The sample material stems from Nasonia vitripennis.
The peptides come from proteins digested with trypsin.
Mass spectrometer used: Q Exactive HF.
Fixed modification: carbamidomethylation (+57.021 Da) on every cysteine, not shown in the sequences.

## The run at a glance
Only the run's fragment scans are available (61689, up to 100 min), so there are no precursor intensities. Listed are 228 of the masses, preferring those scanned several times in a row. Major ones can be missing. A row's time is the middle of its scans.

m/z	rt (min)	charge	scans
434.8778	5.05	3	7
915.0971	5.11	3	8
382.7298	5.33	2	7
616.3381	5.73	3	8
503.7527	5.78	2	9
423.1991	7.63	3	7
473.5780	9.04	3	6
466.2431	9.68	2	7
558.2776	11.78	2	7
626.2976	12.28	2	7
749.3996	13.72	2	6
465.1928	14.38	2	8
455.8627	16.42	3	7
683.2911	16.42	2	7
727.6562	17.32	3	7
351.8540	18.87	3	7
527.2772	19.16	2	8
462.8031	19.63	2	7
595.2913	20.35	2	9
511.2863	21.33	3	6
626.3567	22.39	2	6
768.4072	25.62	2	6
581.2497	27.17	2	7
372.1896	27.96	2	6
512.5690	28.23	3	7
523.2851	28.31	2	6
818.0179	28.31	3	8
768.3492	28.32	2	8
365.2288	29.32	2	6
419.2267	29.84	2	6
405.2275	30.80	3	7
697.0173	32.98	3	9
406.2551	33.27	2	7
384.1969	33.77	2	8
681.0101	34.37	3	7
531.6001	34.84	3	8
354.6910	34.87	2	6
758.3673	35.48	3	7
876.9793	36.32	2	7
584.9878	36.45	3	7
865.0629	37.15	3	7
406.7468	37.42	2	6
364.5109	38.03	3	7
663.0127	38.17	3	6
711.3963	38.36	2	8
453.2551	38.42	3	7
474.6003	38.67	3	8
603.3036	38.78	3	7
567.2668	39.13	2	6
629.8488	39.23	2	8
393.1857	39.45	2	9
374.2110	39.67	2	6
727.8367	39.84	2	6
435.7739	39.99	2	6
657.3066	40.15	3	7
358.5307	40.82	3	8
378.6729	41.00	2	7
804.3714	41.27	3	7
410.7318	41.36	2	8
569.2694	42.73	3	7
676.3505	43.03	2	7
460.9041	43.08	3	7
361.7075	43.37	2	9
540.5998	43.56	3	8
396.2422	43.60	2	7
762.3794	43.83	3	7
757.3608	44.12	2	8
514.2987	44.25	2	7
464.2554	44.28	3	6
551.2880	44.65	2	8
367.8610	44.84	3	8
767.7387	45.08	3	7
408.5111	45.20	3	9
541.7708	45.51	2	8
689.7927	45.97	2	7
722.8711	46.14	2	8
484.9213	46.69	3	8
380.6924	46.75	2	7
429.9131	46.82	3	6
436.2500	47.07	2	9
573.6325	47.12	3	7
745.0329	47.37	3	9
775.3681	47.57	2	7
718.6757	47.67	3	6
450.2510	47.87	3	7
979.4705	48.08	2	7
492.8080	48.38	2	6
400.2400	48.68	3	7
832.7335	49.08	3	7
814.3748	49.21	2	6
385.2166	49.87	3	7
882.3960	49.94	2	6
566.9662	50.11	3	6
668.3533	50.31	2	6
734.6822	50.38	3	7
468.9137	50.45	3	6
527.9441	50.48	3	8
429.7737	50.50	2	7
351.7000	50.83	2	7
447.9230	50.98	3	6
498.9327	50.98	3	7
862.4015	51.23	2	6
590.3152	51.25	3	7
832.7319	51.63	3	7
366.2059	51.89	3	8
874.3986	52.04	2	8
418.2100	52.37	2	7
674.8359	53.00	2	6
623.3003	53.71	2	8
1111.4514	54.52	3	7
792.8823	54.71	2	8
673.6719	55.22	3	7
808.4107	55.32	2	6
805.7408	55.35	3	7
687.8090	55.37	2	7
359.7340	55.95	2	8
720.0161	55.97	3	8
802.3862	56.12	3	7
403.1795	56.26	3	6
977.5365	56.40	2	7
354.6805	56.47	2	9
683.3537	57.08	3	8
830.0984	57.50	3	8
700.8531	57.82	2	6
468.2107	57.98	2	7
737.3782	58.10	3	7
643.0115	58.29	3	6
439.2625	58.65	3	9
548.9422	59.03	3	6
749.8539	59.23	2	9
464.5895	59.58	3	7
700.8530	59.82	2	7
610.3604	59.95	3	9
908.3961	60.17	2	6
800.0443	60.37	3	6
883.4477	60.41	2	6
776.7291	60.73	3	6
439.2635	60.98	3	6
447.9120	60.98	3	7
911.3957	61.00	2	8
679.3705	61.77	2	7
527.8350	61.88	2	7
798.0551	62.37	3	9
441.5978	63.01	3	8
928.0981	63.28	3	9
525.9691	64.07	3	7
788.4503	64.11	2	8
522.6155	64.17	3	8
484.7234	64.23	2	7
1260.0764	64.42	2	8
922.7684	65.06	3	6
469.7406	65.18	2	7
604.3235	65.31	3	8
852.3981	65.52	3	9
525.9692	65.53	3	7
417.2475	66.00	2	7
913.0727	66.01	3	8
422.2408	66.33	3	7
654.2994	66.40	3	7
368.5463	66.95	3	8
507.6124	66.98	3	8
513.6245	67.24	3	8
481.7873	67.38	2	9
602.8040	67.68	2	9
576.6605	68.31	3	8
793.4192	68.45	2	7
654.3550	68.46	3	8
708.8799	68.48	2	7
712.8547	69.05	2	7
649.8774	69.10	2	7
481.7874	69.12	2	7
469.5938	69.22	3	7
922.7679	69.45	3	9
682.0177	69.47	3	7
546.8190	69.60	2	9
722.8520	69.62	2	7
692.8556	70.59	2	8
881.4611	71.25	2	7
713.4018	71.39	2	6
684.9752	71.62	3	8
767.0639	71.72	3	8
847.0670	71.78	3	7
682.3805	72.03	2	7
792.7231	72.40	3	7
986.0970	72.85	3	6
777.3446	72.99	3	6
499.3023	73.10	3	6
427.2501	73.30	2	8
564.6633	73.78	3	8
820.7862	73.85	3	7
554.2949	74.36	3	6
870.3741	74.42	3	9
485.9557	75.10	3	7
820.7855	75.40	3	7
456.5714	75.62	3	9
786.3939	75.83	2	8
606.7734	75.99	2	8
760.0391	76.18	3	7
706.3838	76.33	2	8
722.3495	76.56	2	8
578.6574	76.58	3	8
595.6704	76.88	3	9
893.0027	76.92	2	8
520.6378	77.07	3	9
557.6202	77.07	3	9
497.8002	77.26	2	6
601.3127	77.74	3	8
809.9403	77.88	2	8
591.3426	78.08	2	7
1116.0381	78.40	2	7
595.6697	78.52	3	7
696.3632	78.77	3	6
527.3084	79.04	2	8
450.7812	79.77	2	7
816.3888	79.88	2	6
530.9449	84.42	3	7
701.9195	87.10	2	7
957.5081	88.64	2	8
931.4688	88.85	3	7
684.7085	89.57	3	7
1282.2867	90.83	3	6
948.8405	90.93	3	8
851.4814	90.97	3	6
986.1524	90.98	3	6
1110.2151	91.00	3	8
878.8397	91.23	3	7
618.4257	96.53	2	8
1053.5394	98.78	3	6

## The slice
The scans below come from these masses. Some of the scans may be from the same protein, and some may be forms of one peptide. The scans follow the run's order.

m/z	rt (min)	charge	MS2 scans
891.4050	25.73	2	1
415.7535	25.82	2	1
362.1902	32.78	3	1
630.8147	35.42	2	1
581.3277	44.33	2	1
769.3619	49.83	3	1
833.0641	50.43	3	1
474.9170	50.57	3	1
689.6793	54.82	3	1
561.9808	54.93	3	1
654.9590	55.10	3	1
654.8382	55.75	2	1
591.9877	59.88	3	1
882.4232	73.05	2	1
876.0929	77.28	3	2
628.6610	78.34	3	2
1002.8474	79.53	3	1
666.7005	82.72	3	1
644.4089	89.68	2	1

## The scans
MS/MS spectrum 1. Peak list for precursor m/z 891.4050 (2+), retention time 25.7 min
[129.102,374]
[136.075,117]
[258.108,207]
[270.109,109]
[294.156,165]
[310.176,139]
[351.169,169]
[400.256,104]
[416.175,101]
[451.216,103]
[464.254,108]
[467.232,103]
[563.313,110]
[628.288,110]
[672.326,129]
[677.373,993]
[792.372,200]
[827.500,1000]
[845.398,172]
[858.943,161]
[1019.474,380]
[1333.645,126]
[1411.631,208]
Ranking: no reliable match

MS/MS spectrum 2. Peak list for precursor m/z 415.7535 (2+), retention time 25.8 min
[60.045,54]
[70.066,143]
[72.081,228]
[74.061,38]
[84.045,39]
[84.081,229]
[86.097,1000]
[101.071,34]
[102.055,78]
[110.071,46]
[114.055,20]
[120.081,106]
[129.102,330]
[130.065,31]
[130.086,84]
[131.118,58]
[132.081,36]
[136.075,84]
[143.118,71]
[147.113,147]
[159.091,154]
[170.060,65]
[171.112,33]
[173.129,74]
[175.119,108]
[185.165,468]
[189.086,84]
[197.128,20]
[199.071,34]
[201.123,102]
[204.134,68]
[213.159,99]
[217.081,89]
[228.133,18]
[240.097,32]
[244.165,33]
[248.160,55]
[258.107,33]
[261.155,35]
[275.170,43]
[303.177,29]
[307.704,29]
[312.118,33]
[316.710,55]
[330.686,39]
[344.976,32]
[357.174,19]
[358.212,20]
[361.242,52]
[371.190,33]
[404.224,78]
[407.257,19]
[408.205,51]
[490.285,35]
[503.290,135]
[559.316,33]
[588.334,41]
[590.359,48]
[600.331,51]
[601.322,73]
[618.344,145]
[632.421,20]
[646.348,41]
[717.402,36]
Ranking:
#1 LVQELTK [80%]
#2 LVEQITK [15%]
Explained peaks (top candidate):
72.081: imm(V)
74.061: imm(T)
84.045: imm(E-H2O)
84.081: imm(K-NH3)
86.097: imm(L/I)
101.071: imm(Q)
102.055: imm(E)
129.102: y1-H2O
130.086: y1-NH3
147.113: y1
185.165: a2
213.159: b2
228.133: int(VQ)
240.097: int(QE-H2O)
248.160: y2
258.107: int(QE)
357.174: int(VQE)
361.242: y3
371.190: int(QEL)
490.285: y4
600.331: y5-H2O
601.322: y5-NH3
618.344: y5

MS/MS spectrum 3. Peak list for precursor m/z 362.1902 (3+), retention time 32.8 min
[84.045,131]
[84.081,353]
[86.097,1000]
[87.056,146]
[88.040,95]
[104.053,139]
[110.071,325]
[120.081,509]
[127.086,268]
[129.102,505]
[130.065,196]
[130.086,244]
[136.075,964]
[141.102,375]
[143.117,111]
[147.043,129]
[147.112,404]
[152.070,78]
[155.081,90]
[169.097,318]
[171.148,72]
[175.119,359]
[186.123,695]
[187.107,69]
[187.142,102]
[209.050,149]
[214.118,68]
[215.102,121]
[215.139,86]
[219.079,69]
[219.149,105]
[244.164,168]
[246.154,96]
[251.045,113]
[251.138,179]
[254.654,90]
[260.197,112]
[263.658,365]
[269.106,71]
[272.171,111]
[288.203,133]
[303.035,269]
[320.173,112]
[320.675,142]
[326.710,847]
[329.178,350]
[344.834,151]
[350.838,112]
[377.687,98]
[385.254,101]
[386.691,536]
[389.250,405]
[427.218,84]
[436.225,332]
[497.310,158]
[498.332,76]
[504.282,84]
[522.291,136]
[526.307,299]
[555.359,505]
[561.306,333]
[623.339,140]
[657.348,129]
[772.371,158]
Ranking:
#1 NVVDMHTLR [99%]
Explained peaks:
86.097: imm(L/I)
87.056: a1
88.040: imm(D)
104.053: imm(M)
110.071: imm(H)
175.119: y1
186.123: a2
214.118: b2
254.654: y4-H2O 2+
263.658: y4 2+
288.203: y2
320.173: y5-H2O 2+
329.178: y5 2+
377.687: y6-H2O 2+
386.691: y6 2+
389.250: y3
427.218: y7-H2O 2+
436.225: y7 2+
526.307: y4
657.348: y5
772.371: y6

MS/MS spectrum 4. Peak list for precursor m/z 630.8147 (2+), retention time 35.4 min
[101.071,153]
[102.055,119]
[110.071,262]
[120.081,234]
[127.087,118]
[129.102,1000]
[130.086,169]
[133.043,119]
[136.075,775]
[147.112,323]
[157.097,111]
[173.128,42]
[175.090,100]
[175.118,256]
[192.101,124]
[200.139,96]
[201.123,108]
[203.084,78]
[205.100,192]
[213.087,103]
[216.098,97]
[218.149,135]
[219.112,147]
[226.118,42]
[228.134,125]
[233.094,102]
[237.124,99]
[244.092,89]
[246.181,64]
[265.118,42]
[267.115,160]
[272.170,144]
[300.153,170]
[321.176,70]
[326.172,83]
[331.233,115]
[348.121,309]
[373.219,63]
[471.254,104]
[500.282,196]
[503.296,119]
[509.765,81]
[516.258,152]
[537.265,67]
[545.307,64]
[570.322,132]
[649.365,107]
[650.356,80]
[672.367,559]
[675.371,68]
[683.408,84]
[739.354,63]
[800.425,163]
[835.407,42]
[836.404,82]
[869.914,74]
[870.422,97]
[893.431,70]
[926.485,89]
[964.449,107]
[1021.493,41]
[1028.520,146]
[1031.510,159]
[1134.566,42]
Ranking:
#1 TMDIQPTTPTR [99%]
Explained peaks:
101.071: imm(Q)
175.118: y1
205.100: a2
233.094: b2
348.121: b3
373.219: y3
672.367: y6
800.425: y7
1028.520: y9

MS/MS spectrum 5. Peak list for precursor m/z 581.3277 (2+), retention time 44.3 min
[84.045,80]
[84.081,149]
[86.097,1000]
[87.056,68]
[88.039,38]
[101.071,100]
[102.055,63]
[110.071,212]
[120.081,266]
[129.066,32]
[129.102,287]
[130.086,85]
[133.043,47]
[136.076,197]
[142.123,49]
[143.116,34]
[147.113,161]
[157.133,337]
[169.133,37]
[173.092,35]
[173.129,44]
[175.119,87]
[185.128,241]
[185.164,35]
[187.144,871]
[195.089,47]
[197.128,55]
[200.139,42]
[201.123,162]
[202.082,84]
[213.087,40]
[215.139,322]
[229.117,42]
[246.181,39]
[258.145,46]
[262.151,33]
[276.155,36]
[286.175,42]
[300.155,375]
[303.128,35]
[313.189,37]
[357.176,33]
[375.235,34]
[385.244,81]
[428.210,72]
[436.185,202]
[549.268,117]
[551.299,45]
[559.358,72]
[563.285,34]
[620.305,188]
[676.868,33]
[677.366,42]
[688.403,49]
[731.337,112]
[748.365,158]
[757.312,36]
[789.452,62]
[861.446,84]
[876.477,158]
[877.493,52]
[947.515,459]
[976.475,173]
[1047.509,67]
Ranking:
#1 TIASTEAIISR [99%]
Explained peaks:
84.045: imm(E-H2O)
86.097: imm(L/I)
102.055: imm(E)
175.119: y1
187.144: a2
197.128: b2-H2O
215.139: b2
262.151: y2
286.175: b3
375.235: y3
385.244: int(AIIS)
559.358: y5
688.403: y6
789.452: y7
876.477: y8
947.515: y9
Probably co-isolated: LADIQAICEK (2+, m/z 580.80): y1 147.113, b2 185.128, y2 276.155, b3 300.155, y3 436.185, y4 549.268, y5 620.305, y6 748.365, y7 861.446, y8 976.475, y9 1047.509

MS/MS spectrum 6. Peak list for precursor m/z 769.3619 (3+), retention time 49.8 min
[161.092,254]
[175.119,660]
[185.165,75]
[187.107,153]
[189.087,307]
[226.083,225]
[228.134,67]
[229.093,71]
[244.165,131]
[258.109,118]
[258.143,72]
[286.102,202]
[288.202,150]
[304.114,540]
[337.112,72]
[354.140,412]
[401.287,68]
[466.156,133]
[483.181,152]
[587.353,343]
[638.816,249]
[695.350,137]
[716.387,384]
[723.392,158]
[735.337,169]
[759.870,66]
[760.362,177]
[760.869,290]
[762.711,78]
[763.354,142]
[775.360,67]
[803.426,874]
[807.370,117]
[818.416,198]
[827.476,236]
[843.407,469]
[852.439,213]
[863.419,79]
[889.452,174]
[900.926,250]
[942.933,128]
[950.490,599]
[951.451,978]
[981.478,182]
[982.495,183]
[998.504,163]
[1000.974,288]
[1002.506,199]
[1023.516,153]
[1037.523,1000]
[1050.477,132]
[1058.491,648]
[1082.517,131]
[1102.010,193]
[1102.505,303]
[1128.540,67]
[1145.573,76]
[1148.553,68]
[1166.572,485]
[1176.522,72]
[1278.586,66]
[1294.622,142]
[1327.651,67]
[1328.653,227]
Ranking: no confident match

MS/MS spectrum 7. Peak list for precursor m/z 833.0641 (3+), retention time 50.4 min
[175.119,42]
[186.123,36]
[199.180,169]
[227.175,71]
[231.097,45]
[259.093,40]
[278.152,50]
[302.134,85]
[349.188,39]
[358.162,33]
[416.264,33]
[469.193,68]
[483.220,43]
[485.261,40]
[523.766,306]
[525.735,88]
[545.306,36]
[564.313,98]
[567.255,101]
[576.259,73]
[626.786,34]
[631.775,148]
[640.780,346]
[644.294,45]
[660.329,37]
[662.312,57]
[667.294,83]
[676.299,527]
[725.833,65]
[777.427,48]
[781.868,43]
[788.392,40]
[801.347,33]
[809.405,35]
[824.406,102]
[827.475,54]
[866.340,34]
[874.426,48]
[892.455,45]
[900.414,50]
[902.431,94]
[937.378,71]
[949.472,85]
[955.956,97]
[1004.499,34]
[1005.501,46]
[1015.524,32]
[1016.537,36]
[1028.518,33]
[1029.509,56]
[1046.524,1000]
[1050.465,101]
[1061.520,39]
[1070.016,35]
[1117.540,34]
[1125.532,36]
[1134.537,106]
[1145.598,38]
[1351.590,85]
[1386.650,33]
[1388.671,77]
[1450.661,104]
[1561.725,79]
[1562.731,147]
Ranking: no reliable match
Part of the spectrum fits: SVEM[+15.9949]HHEALTEAVPGDNVGFNVK (3+, m/z 832.73): y5 564.313, y7 777.427, b7 866.340, y8 892.455, b8 937.378, y9 949.472, y10 1046.524, b9 1050.465, y11 1145.598, b12 1351.590, b13 1450.661

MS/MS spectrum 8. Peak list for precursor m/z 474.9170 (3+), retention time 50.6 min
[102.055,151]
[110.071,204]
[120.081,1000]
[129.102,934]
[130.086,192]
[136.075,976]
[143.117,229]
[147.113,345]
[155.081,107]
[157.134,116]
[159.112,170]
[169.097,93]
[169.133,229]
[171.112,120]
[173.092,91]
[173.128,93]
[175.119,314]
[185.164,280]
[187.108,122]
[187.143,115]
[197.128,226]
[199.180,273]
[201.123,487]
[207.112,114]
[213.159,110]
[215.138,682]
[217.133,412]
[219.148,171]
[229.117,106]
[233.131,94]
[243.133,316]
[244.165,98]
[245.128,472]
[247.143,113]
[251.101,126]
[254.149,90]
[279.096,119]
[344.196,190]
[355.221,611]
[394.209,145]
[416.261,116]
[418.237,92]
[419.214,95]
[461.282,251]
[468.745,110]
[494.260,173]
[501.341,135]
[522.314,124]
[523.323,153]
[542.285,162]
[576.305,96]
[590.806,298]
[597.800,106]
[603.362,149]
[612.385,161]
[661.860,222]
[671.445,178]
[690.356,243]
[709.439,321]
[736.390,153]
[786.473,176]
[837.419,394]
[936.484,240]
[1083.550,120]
Ranking:
#1 IEPFVFNDGTRK [99%]
Explained peaks:
102.055: imm(E)
120.081: imm(F)
129.102: y1-H2O
130.086: y1-NH3
147.113: y1
215.138: a2
243.133: b2
344.196: int(PFV)
394.209: y10 3+
419.214: y7 2+
461.282: y4
468.745: y8 2+
542.285: y9 2+
576.305: y5
590.806: y10 2+
690.356: y6
837.419: y7
936.484: y8
1083.550: y9

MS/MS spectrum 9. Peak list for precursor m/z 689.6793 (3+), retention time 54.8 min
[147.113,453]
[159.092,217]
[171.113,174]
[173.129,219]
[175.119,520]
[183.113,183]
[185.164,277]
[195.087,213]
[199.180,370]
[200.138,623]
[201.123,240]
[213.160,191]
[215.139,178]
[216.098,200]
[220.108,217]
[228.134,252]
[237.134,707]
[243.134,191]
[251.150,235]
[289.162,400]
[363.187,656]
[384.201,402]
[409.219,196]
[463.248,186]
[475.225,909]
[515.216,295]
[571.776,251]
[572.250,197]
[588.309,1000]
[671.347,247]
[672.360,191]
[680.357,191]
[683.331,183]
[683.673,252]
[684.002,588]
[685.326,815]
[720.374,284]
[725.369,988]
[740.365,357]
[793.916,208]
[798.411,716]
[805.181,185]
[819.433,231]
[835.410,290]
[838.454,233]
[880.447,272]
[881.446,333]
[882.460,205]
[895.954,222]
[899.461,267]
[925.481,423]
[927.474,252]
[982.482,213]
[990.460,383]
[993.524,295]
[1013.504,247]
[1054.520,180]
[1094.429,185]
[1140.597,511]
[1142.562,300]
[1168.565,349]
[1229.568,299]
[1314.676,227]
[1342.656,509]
Ranking:
#1 [+42.0106]-SRNDGLLTNESLHLGENR [99%]
Explained peaks:
171.113: int(GL)
173.129: int(SL-CO)
175.119: y1
183.113: int(SL-H2O)
201.123: int(SL)
215.139: int(LT)
216.098: int(TN)
251.150: int(LH)
289.162: y2
363.187: y6 2+
463.248: y8 2+
475.225: y4
515.216: b4
571.776: b10 2+
572.250: b5
588.309: y5
683.331: y12-NH3 2+
683.673: prec-H2O 3+
684.002: prec-NH3 3+
685.326: b6
725.369: y6
740.365: b13 2+
798.411: b7
838.454: y7
881.446: b8-H2O
899.461: b8
925.481: y8
1013.504: b9
1054.520: y9
1142.562: b10
1168.565: y10
1229.568: b11
1342.656: b12

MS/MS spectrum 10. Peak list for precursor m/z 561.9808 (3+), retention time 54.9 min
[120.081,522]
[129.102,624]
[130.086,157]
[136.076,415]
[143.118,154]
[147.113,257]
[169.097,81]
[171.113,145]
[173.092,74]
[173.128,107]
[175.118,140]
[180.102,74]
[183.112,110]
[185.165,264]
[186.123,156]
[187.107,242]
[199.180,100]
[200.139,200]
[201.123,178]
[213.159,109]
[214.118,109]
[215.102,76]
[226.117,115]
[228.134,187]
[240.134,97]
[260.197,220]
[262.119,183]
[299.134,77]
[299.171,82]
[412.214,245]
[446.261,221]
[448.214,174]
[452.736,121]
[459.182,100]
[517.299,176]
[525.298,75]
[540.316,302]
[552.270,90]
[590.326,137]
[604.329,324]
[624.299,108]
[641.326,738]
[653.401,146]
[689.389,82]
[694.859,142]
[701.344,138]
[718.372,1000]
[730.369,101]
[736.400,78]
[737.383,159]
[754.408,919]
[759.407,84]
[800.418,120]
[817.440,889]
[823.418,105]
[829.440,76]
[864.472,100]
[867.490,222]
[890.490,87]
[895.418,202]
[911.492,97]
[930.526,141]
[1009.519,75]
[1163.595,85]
Ranking:
#1 DVKPSNILVNSAGEIK [99%]
Explained peaks:
129.102: y1-H2O
130.086: y1-NH3
147.113: y1
185.165: int(LV-CO)
186.123: int(VN-CO)
187.107: a2
200.139: int(NI-CO)
213.159: int(LV)
214.118: int(VN)
215.102: b2
228.134: int(NI)
260.197: y2
299.134: int(PSN)
446.261: y4
517.299: y5
604.329: y6
624.299: b6-NH3
641.326: b6
701.344: y7-NH3
718.372: y7
736.400: b7-H2O
737.383: b7-NH3
754.408: b7
800.418: y8-NH3
817.440: y8
867.490: b8
930.526: y9

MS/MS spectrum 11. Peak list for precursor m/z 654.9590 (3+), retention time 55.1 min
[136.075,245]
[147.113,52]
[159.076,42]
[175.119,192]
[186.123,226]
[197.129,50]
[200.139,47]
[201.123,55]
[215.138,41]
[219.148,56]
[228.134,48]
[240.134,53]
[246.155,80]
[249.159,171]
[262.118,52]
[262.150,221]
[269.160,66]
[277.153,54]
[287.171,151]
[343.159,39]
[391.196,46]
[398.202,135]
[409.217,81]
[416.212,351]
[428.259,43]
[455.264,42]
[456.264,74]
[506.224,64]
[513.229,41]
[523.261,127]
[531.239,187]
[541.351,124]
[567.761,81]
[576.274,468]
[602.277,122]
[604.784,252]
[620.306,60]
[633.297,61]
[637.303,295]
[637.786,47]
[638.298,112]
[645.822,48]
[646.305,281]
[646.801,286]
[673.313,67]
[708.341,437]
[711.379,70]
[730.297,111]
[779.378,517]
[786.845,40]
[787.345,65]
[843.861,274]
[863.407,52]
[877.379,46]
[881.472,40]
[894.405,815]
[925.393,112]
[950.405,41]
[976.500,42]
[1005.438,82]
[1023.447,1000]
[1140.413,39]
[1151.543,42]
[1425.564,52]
Ranking:
#1 IYNIYRPDCFDEDSR [99%]
Explained peaks:
136.075: imm(Y)
175.119: y1
249.159: a2
262.150: y2
277.153: b2
391.196: b3
506.224: y4
730.297: y11 2+
786.845: y12 2+
787.345: y12 2+ isotope
843.861: y13 2+
925.393: y14 2+
1140.413: y9

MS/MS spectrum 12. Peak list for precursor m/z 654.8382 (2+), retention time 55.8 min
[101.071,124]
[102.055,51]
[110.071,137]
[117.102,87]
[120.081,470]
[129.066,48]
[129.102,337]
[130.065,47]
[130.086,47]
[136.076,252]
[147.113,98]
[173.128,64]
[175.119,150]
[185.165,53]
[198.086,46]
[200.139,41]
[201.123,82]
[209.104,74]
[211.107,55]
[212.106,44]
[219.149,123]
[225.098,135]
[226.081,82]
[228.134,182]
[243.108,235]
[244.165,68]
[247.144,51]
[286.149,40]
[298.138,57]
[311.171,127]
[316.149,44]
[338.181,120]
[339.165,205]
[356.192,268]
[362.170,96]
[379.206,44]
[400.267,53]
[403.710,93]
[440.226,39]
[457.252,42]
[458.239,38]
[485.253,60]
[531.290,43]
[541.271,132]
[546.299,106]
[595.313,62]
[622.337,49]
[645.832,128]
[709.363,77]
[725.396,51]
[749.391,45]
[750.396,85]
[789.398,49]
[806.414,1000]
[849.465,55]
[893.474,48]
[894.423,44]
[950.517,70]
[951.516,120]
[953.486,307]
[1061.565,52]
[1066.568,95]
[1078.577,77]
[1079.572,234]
Ranking:
#1 QNLFPYGSVQR [99%]
Explained peaks:
101.071: a1
120.081: imm(F)
136.076: imm(Y)
175.119: y1
200.139: int(NL-CO)
225.098: b2-H2O
226.081: b2-NH3
228.134: int(NL)
243.108: b2
286.149: y2-NH3
338.181: b3-H2O
339.165: b3-NH3
356.192: b3
403.710: y7 2+
485.253: b4-H2O
546.299: y5
645.832: prec-H2O 2+
709.363: y6
806.414: y7
953.486: y8
1066.568: y9

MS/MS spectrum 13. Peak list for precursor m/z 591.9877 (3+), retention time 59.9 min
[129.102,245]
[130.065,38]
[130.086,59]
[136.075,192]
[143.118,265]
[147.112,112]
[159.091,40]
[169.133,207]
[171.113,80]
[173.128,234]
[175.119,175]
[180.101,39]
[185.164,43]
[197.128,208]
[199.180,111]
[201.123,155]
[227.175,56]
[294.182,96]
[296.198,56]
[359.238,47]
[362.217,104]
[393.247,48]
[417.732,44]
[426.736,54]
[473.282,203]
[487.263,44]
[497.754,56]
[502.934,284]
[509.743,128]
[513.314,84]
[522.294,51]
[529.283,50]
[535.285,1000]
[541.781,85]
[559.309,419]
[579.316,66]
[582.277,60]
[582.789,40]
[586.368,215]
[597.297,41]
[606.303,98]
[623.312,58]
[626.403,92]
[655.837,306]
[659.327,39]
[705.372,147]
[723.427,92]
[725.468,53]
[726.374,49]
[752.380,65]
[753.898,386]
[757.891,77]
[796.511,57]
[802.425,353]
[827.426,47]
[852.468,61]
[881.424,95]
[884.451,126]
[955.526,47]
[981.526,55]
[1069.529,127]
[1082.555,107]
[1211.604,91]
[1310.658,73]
Ranking:
#1 GIPPVVETEEHLNAIR [99%]
Explained peaks:
143.118: a2
171.113: b2
175.119: y1
294.182: int(PPV)
296.198: int(PVV)
359.238: y3
362.217: y6 2+
393.247: int(PPVV)
417.732: y7-H2O 2+
426.736: y7 2+
473.282: y4
502.934: y13 3+
522.294: int(PPVVE)
535.285: y14 3+
541.781: y9 2+
586.368: y5
597.297: y10-H2O 2+
606.303: y10 2+
655.837: y11 2+
705.372: y12 2+
723.427: y6
753.898: y13 2+
802.425: y14 2+
852.468: y7
1082.555: y9
1211.604: y10
1310.658: y11

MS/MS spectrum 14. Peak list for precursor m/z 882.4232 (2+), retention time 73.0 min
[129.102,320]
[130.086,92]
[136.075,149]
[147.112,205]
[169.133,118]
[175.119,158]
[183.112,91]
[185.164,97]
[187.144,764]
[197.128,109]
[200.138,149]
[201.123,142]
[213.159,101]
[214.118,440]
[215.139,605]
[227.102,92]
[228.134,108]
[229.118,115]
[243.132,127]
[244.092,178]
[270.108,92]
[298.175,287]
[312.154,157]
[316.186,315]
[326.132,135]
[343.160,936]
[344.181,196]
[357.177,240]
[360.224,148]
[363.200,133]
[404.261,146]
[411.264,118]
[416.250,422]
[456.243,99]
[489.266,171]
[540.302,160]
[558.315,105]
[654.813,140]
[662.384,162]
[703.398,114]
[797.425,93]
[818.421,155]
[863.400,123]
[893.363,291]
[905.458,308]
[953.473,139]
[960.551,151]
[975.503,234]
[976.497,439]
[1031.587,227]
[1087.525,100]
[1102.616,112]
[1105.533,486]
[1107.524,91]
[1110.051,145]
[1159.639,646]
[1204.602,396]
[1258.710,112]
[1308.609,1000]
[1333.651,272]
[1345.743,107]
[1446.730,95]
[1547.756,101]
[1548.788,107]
Ranking:
#1 VNELPEEFQFDPATK [90%]
Explained peaks:
129.102: y1-H2O
130.086: y1-NH3
147.112: y1
214.118: b2
326.132: b3-NH3
343.160: b3
357.177: int(NEL)
416.250: y4
456.243: b4
654.813: y11 2+
953.473: y8
1308.609: y11
Probably co-isolated: TITLEVEASDTIENVK (2+, m/z 881.46): b2 215.139, b3 316.186, y3 360.224, y4 489.266, b5 558.315, y6 703.398, y7 818.421, y8 905.458, y9 976.497, y10 1105.533, y11 1204.602, y12 1333.651, y13 1446.730

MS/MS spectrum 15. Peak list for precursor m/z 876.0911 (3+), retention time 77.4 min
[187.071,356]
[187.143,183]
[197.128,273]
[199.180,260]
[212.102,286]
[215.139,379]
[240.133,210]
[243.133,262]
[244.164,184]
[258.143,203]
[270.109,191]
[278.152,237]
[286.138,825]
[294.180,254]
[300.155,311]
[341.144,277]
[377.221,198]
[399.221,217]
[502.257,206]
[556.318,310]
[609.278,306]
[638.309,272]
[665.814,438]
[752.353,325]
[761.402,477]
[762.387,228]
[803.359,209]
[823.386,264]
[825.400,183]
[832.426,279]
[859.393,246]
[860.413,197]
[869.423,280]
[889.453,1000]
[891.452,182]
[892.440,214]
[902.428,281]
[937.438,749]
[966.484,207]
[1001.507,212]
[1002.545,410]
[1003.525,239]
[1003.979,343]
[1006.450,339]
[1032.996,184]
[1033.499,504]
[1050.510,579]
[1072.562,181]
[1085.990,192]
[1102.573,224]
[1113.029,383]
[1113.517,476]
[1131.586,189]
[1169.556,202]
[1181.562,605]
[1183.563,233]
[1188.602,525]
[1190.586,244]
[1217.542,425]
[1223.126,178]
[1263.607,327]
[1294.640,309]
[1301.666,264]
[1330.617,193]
Ranking:
#1 VGELCDEDFEKLGELGAGNGGVVMK at M+3 [99%]
Explained peaks:
258.143: a3
278.152: y2
286.138: b3
300.155: int(GEL)
377.221: y3
399.221: b4
761.402: y8
832.426: y9
859.393: b15-NH3 2+
869.423: prec-NH3 3+
889.453: y10
966.484: y19-H2O 2+
1002.545: y11
1032.996: y20 2+
1033.499: y20 2+ isotope
1113.029: y21 2+
1131.586: y12
1169.556: y22 2+
1188.602: y13
1301.666: y14

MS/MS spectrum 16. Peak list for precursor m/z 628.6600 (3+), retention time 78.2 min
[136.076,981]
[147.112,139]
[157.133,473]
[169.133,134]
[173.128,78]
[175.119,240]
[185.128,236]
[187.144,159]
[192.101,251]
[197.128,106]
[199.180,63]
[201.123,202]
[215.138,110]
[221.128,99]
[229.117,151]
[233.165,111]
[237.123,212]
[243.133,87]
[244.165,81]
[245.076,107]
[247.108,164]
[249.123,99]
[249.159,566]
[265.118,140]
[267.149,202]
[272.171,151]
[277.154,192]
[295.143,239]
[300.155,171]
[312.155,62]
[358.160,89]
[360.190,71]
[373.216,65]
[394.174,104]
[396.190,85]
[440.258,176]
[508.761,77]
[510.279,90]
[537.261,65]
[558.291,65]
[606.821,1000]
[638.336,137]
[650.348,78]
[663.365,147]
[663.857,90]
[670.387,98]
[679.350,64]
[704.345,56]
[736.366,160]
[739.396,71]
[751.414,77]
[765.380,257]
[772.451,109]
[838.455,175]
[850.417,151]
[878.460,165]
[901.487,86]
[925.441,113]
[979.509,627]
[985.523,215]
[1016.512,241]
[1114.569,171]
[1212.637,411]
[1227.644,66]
Ranking:
#1 ALDIDELEFSIQHTPR [90%]
Explained peaks:
157.133: a2
175.119: y1
185.128: b2
272.171: y2
300.155: b3
358.160: int(IDE)
373.216: y3
510.279: y4
638.336: y5
736.366: y12 2+
751.414: y6
838.455: y7
850.417: y14 2+
985.523: y8
1114.569: y9
1227.644: y10
Probably co-isolated: YTFFIPVDEGFKPAPR (3+, m/z 628.66): b2 265.118, y4 440.258, y7 772.451, y8 901.487, y9 1016.512, y11 1212.637

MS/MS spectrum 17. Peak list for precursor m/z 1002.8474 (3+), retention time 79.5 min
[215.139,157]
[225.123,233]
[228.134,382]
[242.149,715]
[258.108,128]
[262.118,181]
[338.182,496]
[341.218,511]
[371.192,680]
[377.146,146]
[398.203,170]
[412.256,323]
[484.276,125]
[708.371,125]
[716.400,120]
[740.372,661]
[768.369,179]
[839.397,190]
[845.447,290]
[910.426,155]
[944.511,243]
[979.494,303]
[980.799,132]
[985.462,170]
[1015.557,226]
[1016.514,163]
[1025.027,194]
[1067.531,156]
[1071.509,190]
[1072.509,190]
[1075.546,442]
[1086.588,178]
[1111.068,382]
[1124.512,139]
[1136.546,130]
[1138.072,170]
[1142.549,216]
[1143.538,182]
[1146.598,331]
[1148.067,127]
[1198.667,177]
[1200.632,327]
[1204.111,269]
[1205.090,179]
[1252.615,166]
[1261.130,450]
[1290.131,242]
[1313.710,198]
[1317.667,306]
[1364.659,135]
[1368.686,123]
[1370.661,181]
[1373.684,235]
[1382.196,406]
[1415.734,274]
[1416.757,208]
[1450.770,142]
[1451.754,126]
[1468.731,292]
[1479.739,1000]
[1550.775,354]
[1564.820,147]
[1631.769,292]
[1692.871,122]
Ranking:
#1 LQELNDAATNEIQNHLNAAVENSVAGIR at M+2 [99%]
Explained peaks:
225.123: b2-NH3
228.134: int(LN)
242.149: b2
258.108: int(QE)
341.218: int(VAGI)
371.192: b3
484.276: b4
716.400: y7
845.447: y8
944.511: y9
1015.557: y10
1016.514: y19-NH3 2+
1025.027: y19 2+
1075.546: y20 2+
1086.588: y11
1111.068: y21 2+
1136.546: b21-NH3 2+
1138.072: y22-NH3 2+
1146.598: y22 2+
1200.632: y12
1204.111: y23 2+
1252.615: y24-NH3 2+
1261.130: y24 2+
1313.710: y13
1317.667: y25 2+
1373.684: y26-NH3 2+
1382.196: y26 2+
1450.770: y14
1564.820: y15
1692.871: y16

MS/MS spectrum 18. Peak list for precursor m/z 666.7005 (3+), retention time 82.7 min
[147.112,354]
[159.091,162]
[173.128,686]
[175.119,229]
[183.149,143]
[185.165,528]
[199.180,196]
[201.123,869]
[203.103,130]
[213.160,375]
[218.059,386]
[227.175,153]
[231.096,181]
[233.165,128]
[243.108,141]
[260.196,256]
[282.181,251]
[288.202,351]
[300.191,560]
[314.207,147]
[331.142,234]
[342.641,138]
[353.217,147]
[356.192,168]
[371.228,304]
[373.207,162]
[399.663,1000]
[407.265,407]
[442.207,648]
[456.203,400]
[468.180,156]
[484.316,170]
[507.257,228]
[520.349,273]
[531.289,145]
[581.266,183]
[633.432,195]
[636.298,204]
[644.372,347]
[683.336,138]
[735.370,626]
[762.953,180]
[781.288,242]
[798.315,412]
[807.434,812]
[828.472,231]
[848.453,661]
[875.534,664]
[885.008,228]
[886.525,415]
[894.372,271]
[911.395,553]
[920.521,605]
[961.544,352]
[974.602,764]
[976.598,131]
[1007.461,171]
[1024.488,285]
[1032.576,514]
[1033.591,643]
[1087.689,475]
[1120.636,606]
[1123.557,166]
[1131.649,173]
Ranking:
#1 CGIDTHNIIVNQLLFLK [99%]
Explained peaks:
147.112: y1
218.059: b2
260.196: y2
331.142: b3
342.641: b6 2+
356.192: int(NQL)
399.663: b7 2+
407.265: y3
456.203: b8 2+
468.180: int(DTHN)
520.349: y4
633.432: y5
683.336: b12 2+
781.288: b7-NH3
798.315: b7
875.534: y7
894.372: b8-NH3
911.395: b8
974.602: y8
1007.461: b9-NH3
1024.488: b9
1087.689: y9
1123.557: b10
Probably co-isolated: SLVALLVETQMK (2+, m/z 666.38): b2 201.123, b3 300.191, b4 371.228, y4 507.257, y5 636.298, y6 735.370, y7 848.453, y9 1032.576, y10 1131.649

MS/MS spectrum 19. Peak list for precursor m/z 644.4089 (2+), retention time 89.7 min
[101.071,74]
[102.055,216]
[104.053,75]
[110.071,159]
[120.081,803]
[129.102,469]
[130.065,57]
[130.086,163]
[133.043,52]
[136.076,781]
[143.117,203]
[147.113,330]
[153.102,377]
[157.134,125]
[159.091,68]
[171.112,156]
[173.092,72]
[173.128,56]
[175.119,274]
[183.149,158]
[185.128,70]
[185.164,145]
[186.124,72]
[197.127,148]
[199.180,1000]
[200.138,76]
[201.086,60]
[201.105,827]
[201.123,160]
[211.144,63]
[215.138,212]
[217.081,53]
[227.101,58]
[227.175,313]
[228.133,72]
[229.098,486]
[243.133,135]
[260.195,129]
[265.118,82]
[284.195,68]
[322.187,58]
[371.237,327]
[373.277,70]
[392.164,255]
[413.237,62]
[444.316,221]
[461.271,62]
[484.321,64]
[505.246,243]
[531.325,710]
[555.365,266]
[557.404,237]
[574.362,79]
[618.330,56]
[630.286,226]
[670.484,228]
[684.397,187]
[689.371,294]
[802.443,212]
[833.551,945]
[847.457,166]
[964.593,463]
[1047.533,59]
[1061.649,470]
Ranking:
#1 LLPMYIIALLK [99%]
Explained peaks:
104.053: imm(M)
129.102: y1-H2O
130.086: y1-NH3
136.076: imm(Y)
147.113: y1
157.134: int(IA-CO)
183.149: int(LP-CO)
185.128: int(IA)
199.180: a2
201.105: int(PM-CO)
211.144: int(LP)
227.175: b2
229.098: int(PM)
260.195: y2
373.277: y3
392.164: int(PMY)
444.316: y4
461.271: int(YIIA)
505.246: int(LPMY)
531.325: y9 2+
557.404: y5
618.330: b5
670.484: y6
689.371: int(PMYIIA)
833.551: y7
964.593: y8
1061.649: y9

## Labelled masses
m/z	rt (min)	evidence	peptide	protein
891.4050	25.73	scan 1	not assigned	-
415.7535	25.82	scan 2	LVQELTK (uncertain)	ATPase ASNA1 homolog (A0A7M7QNE2), if the peptide is right
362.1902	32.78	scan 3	NVVDMHTLR	ATPase ASNA1 homolog (A0A7M7QNE2)
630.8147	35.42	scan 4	TMDIQPTTPTR	mitogen-activated protein kinase kinase (A0A7M7QRG4)
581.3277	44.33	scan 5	TIASTEAIISR	Glycogen debranching enzyme (A0A7M7IZC2)
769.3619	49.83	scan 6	not assigned	-
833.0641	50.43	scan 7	not assigned	-
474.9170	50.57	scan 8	IEPFVFNDGTRK	Tumor susceptibility gene 101 protein (A0A7M7M2M7)
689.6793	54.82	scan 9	[+42.0106]-SRNDGLLTNESLHLGENR	Protein transport protein Sec24A (A0A7M7GBE2)
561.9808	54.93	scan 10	DVKPSNILVNSAGEIK	mitogen-activated protein kinase kinase (A0A7M7QRG4)
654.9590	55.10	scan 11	IYNIYRPDCFDEDSR	Glycogen debranching enzyme (A0A7M7IZC2)
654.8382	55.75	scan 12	QNLFPYGSVQR	Glycogen debranching enzyme (A0A7M7IZC2)
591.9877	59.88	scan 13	GIPPVVETEEHLNAIR	Glycogen debranching enzyme (A0A7M7IZC2)
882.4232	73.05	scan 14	VNELPEEFQFDPATK	Protein transport protein Sec24A (A0A7M7GBE2)
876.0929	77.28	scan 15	VGELCDEDFEKLGELGAGNGGVVMK at M+3	mitogen-activated protein kinase kinase (A0A7M7QRG4)
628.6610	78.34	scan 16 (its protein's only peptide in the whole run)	ALDIDELEFSIQHTPR	Uncharacterized protein (A0A7M7G6P3) (rests on one peptide)
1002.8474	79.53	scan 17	LQELNDAATNEIQNHLNAAVENSVAGIR at M+2	Glycogen debranching enzyme (A0A7M7IZC2)
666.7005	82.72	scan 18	CGIDTHNIIVNQLLFLK	ATPase ASNA1 homolog (A0A7M7QNE2)
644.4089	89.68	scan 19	LLPMYIIALLK	Protein transport protein Sec24A (A0A7M7GBE2)

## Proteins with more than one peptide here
- Scans 3 and 18: 2 peptides of ATPase ASNA1 homolog (100123275, A0A7M7QNE2). These scans cover residues 25-33 and 273-289 of its 350 residues. Scan 2 may belong here too.
- Scans 4, 10 and 15: 3 peptides of mitogen-activated protein kinase kinase (A0A7M7QRG4). These scans cover residues 79-103, 209-224 and 411-421 of its 427 residues.
- Scans 5, 11, 12, 13 and 17: 5 peptides of Glycogen debranching enzyme (A0A7M7IZC2). These scans cover residues 340-355, 427-441, 453-480, 1375-1385 and 1550-1560 of its 1622 residues.
- Scans 9, 14 and 19: 3 peptides of Protein transport protein Sec24A (100122827, A0A7M7GBE2). These scans cover residues 2-19, 639-653 and 1077-1087 of its 1271 residues.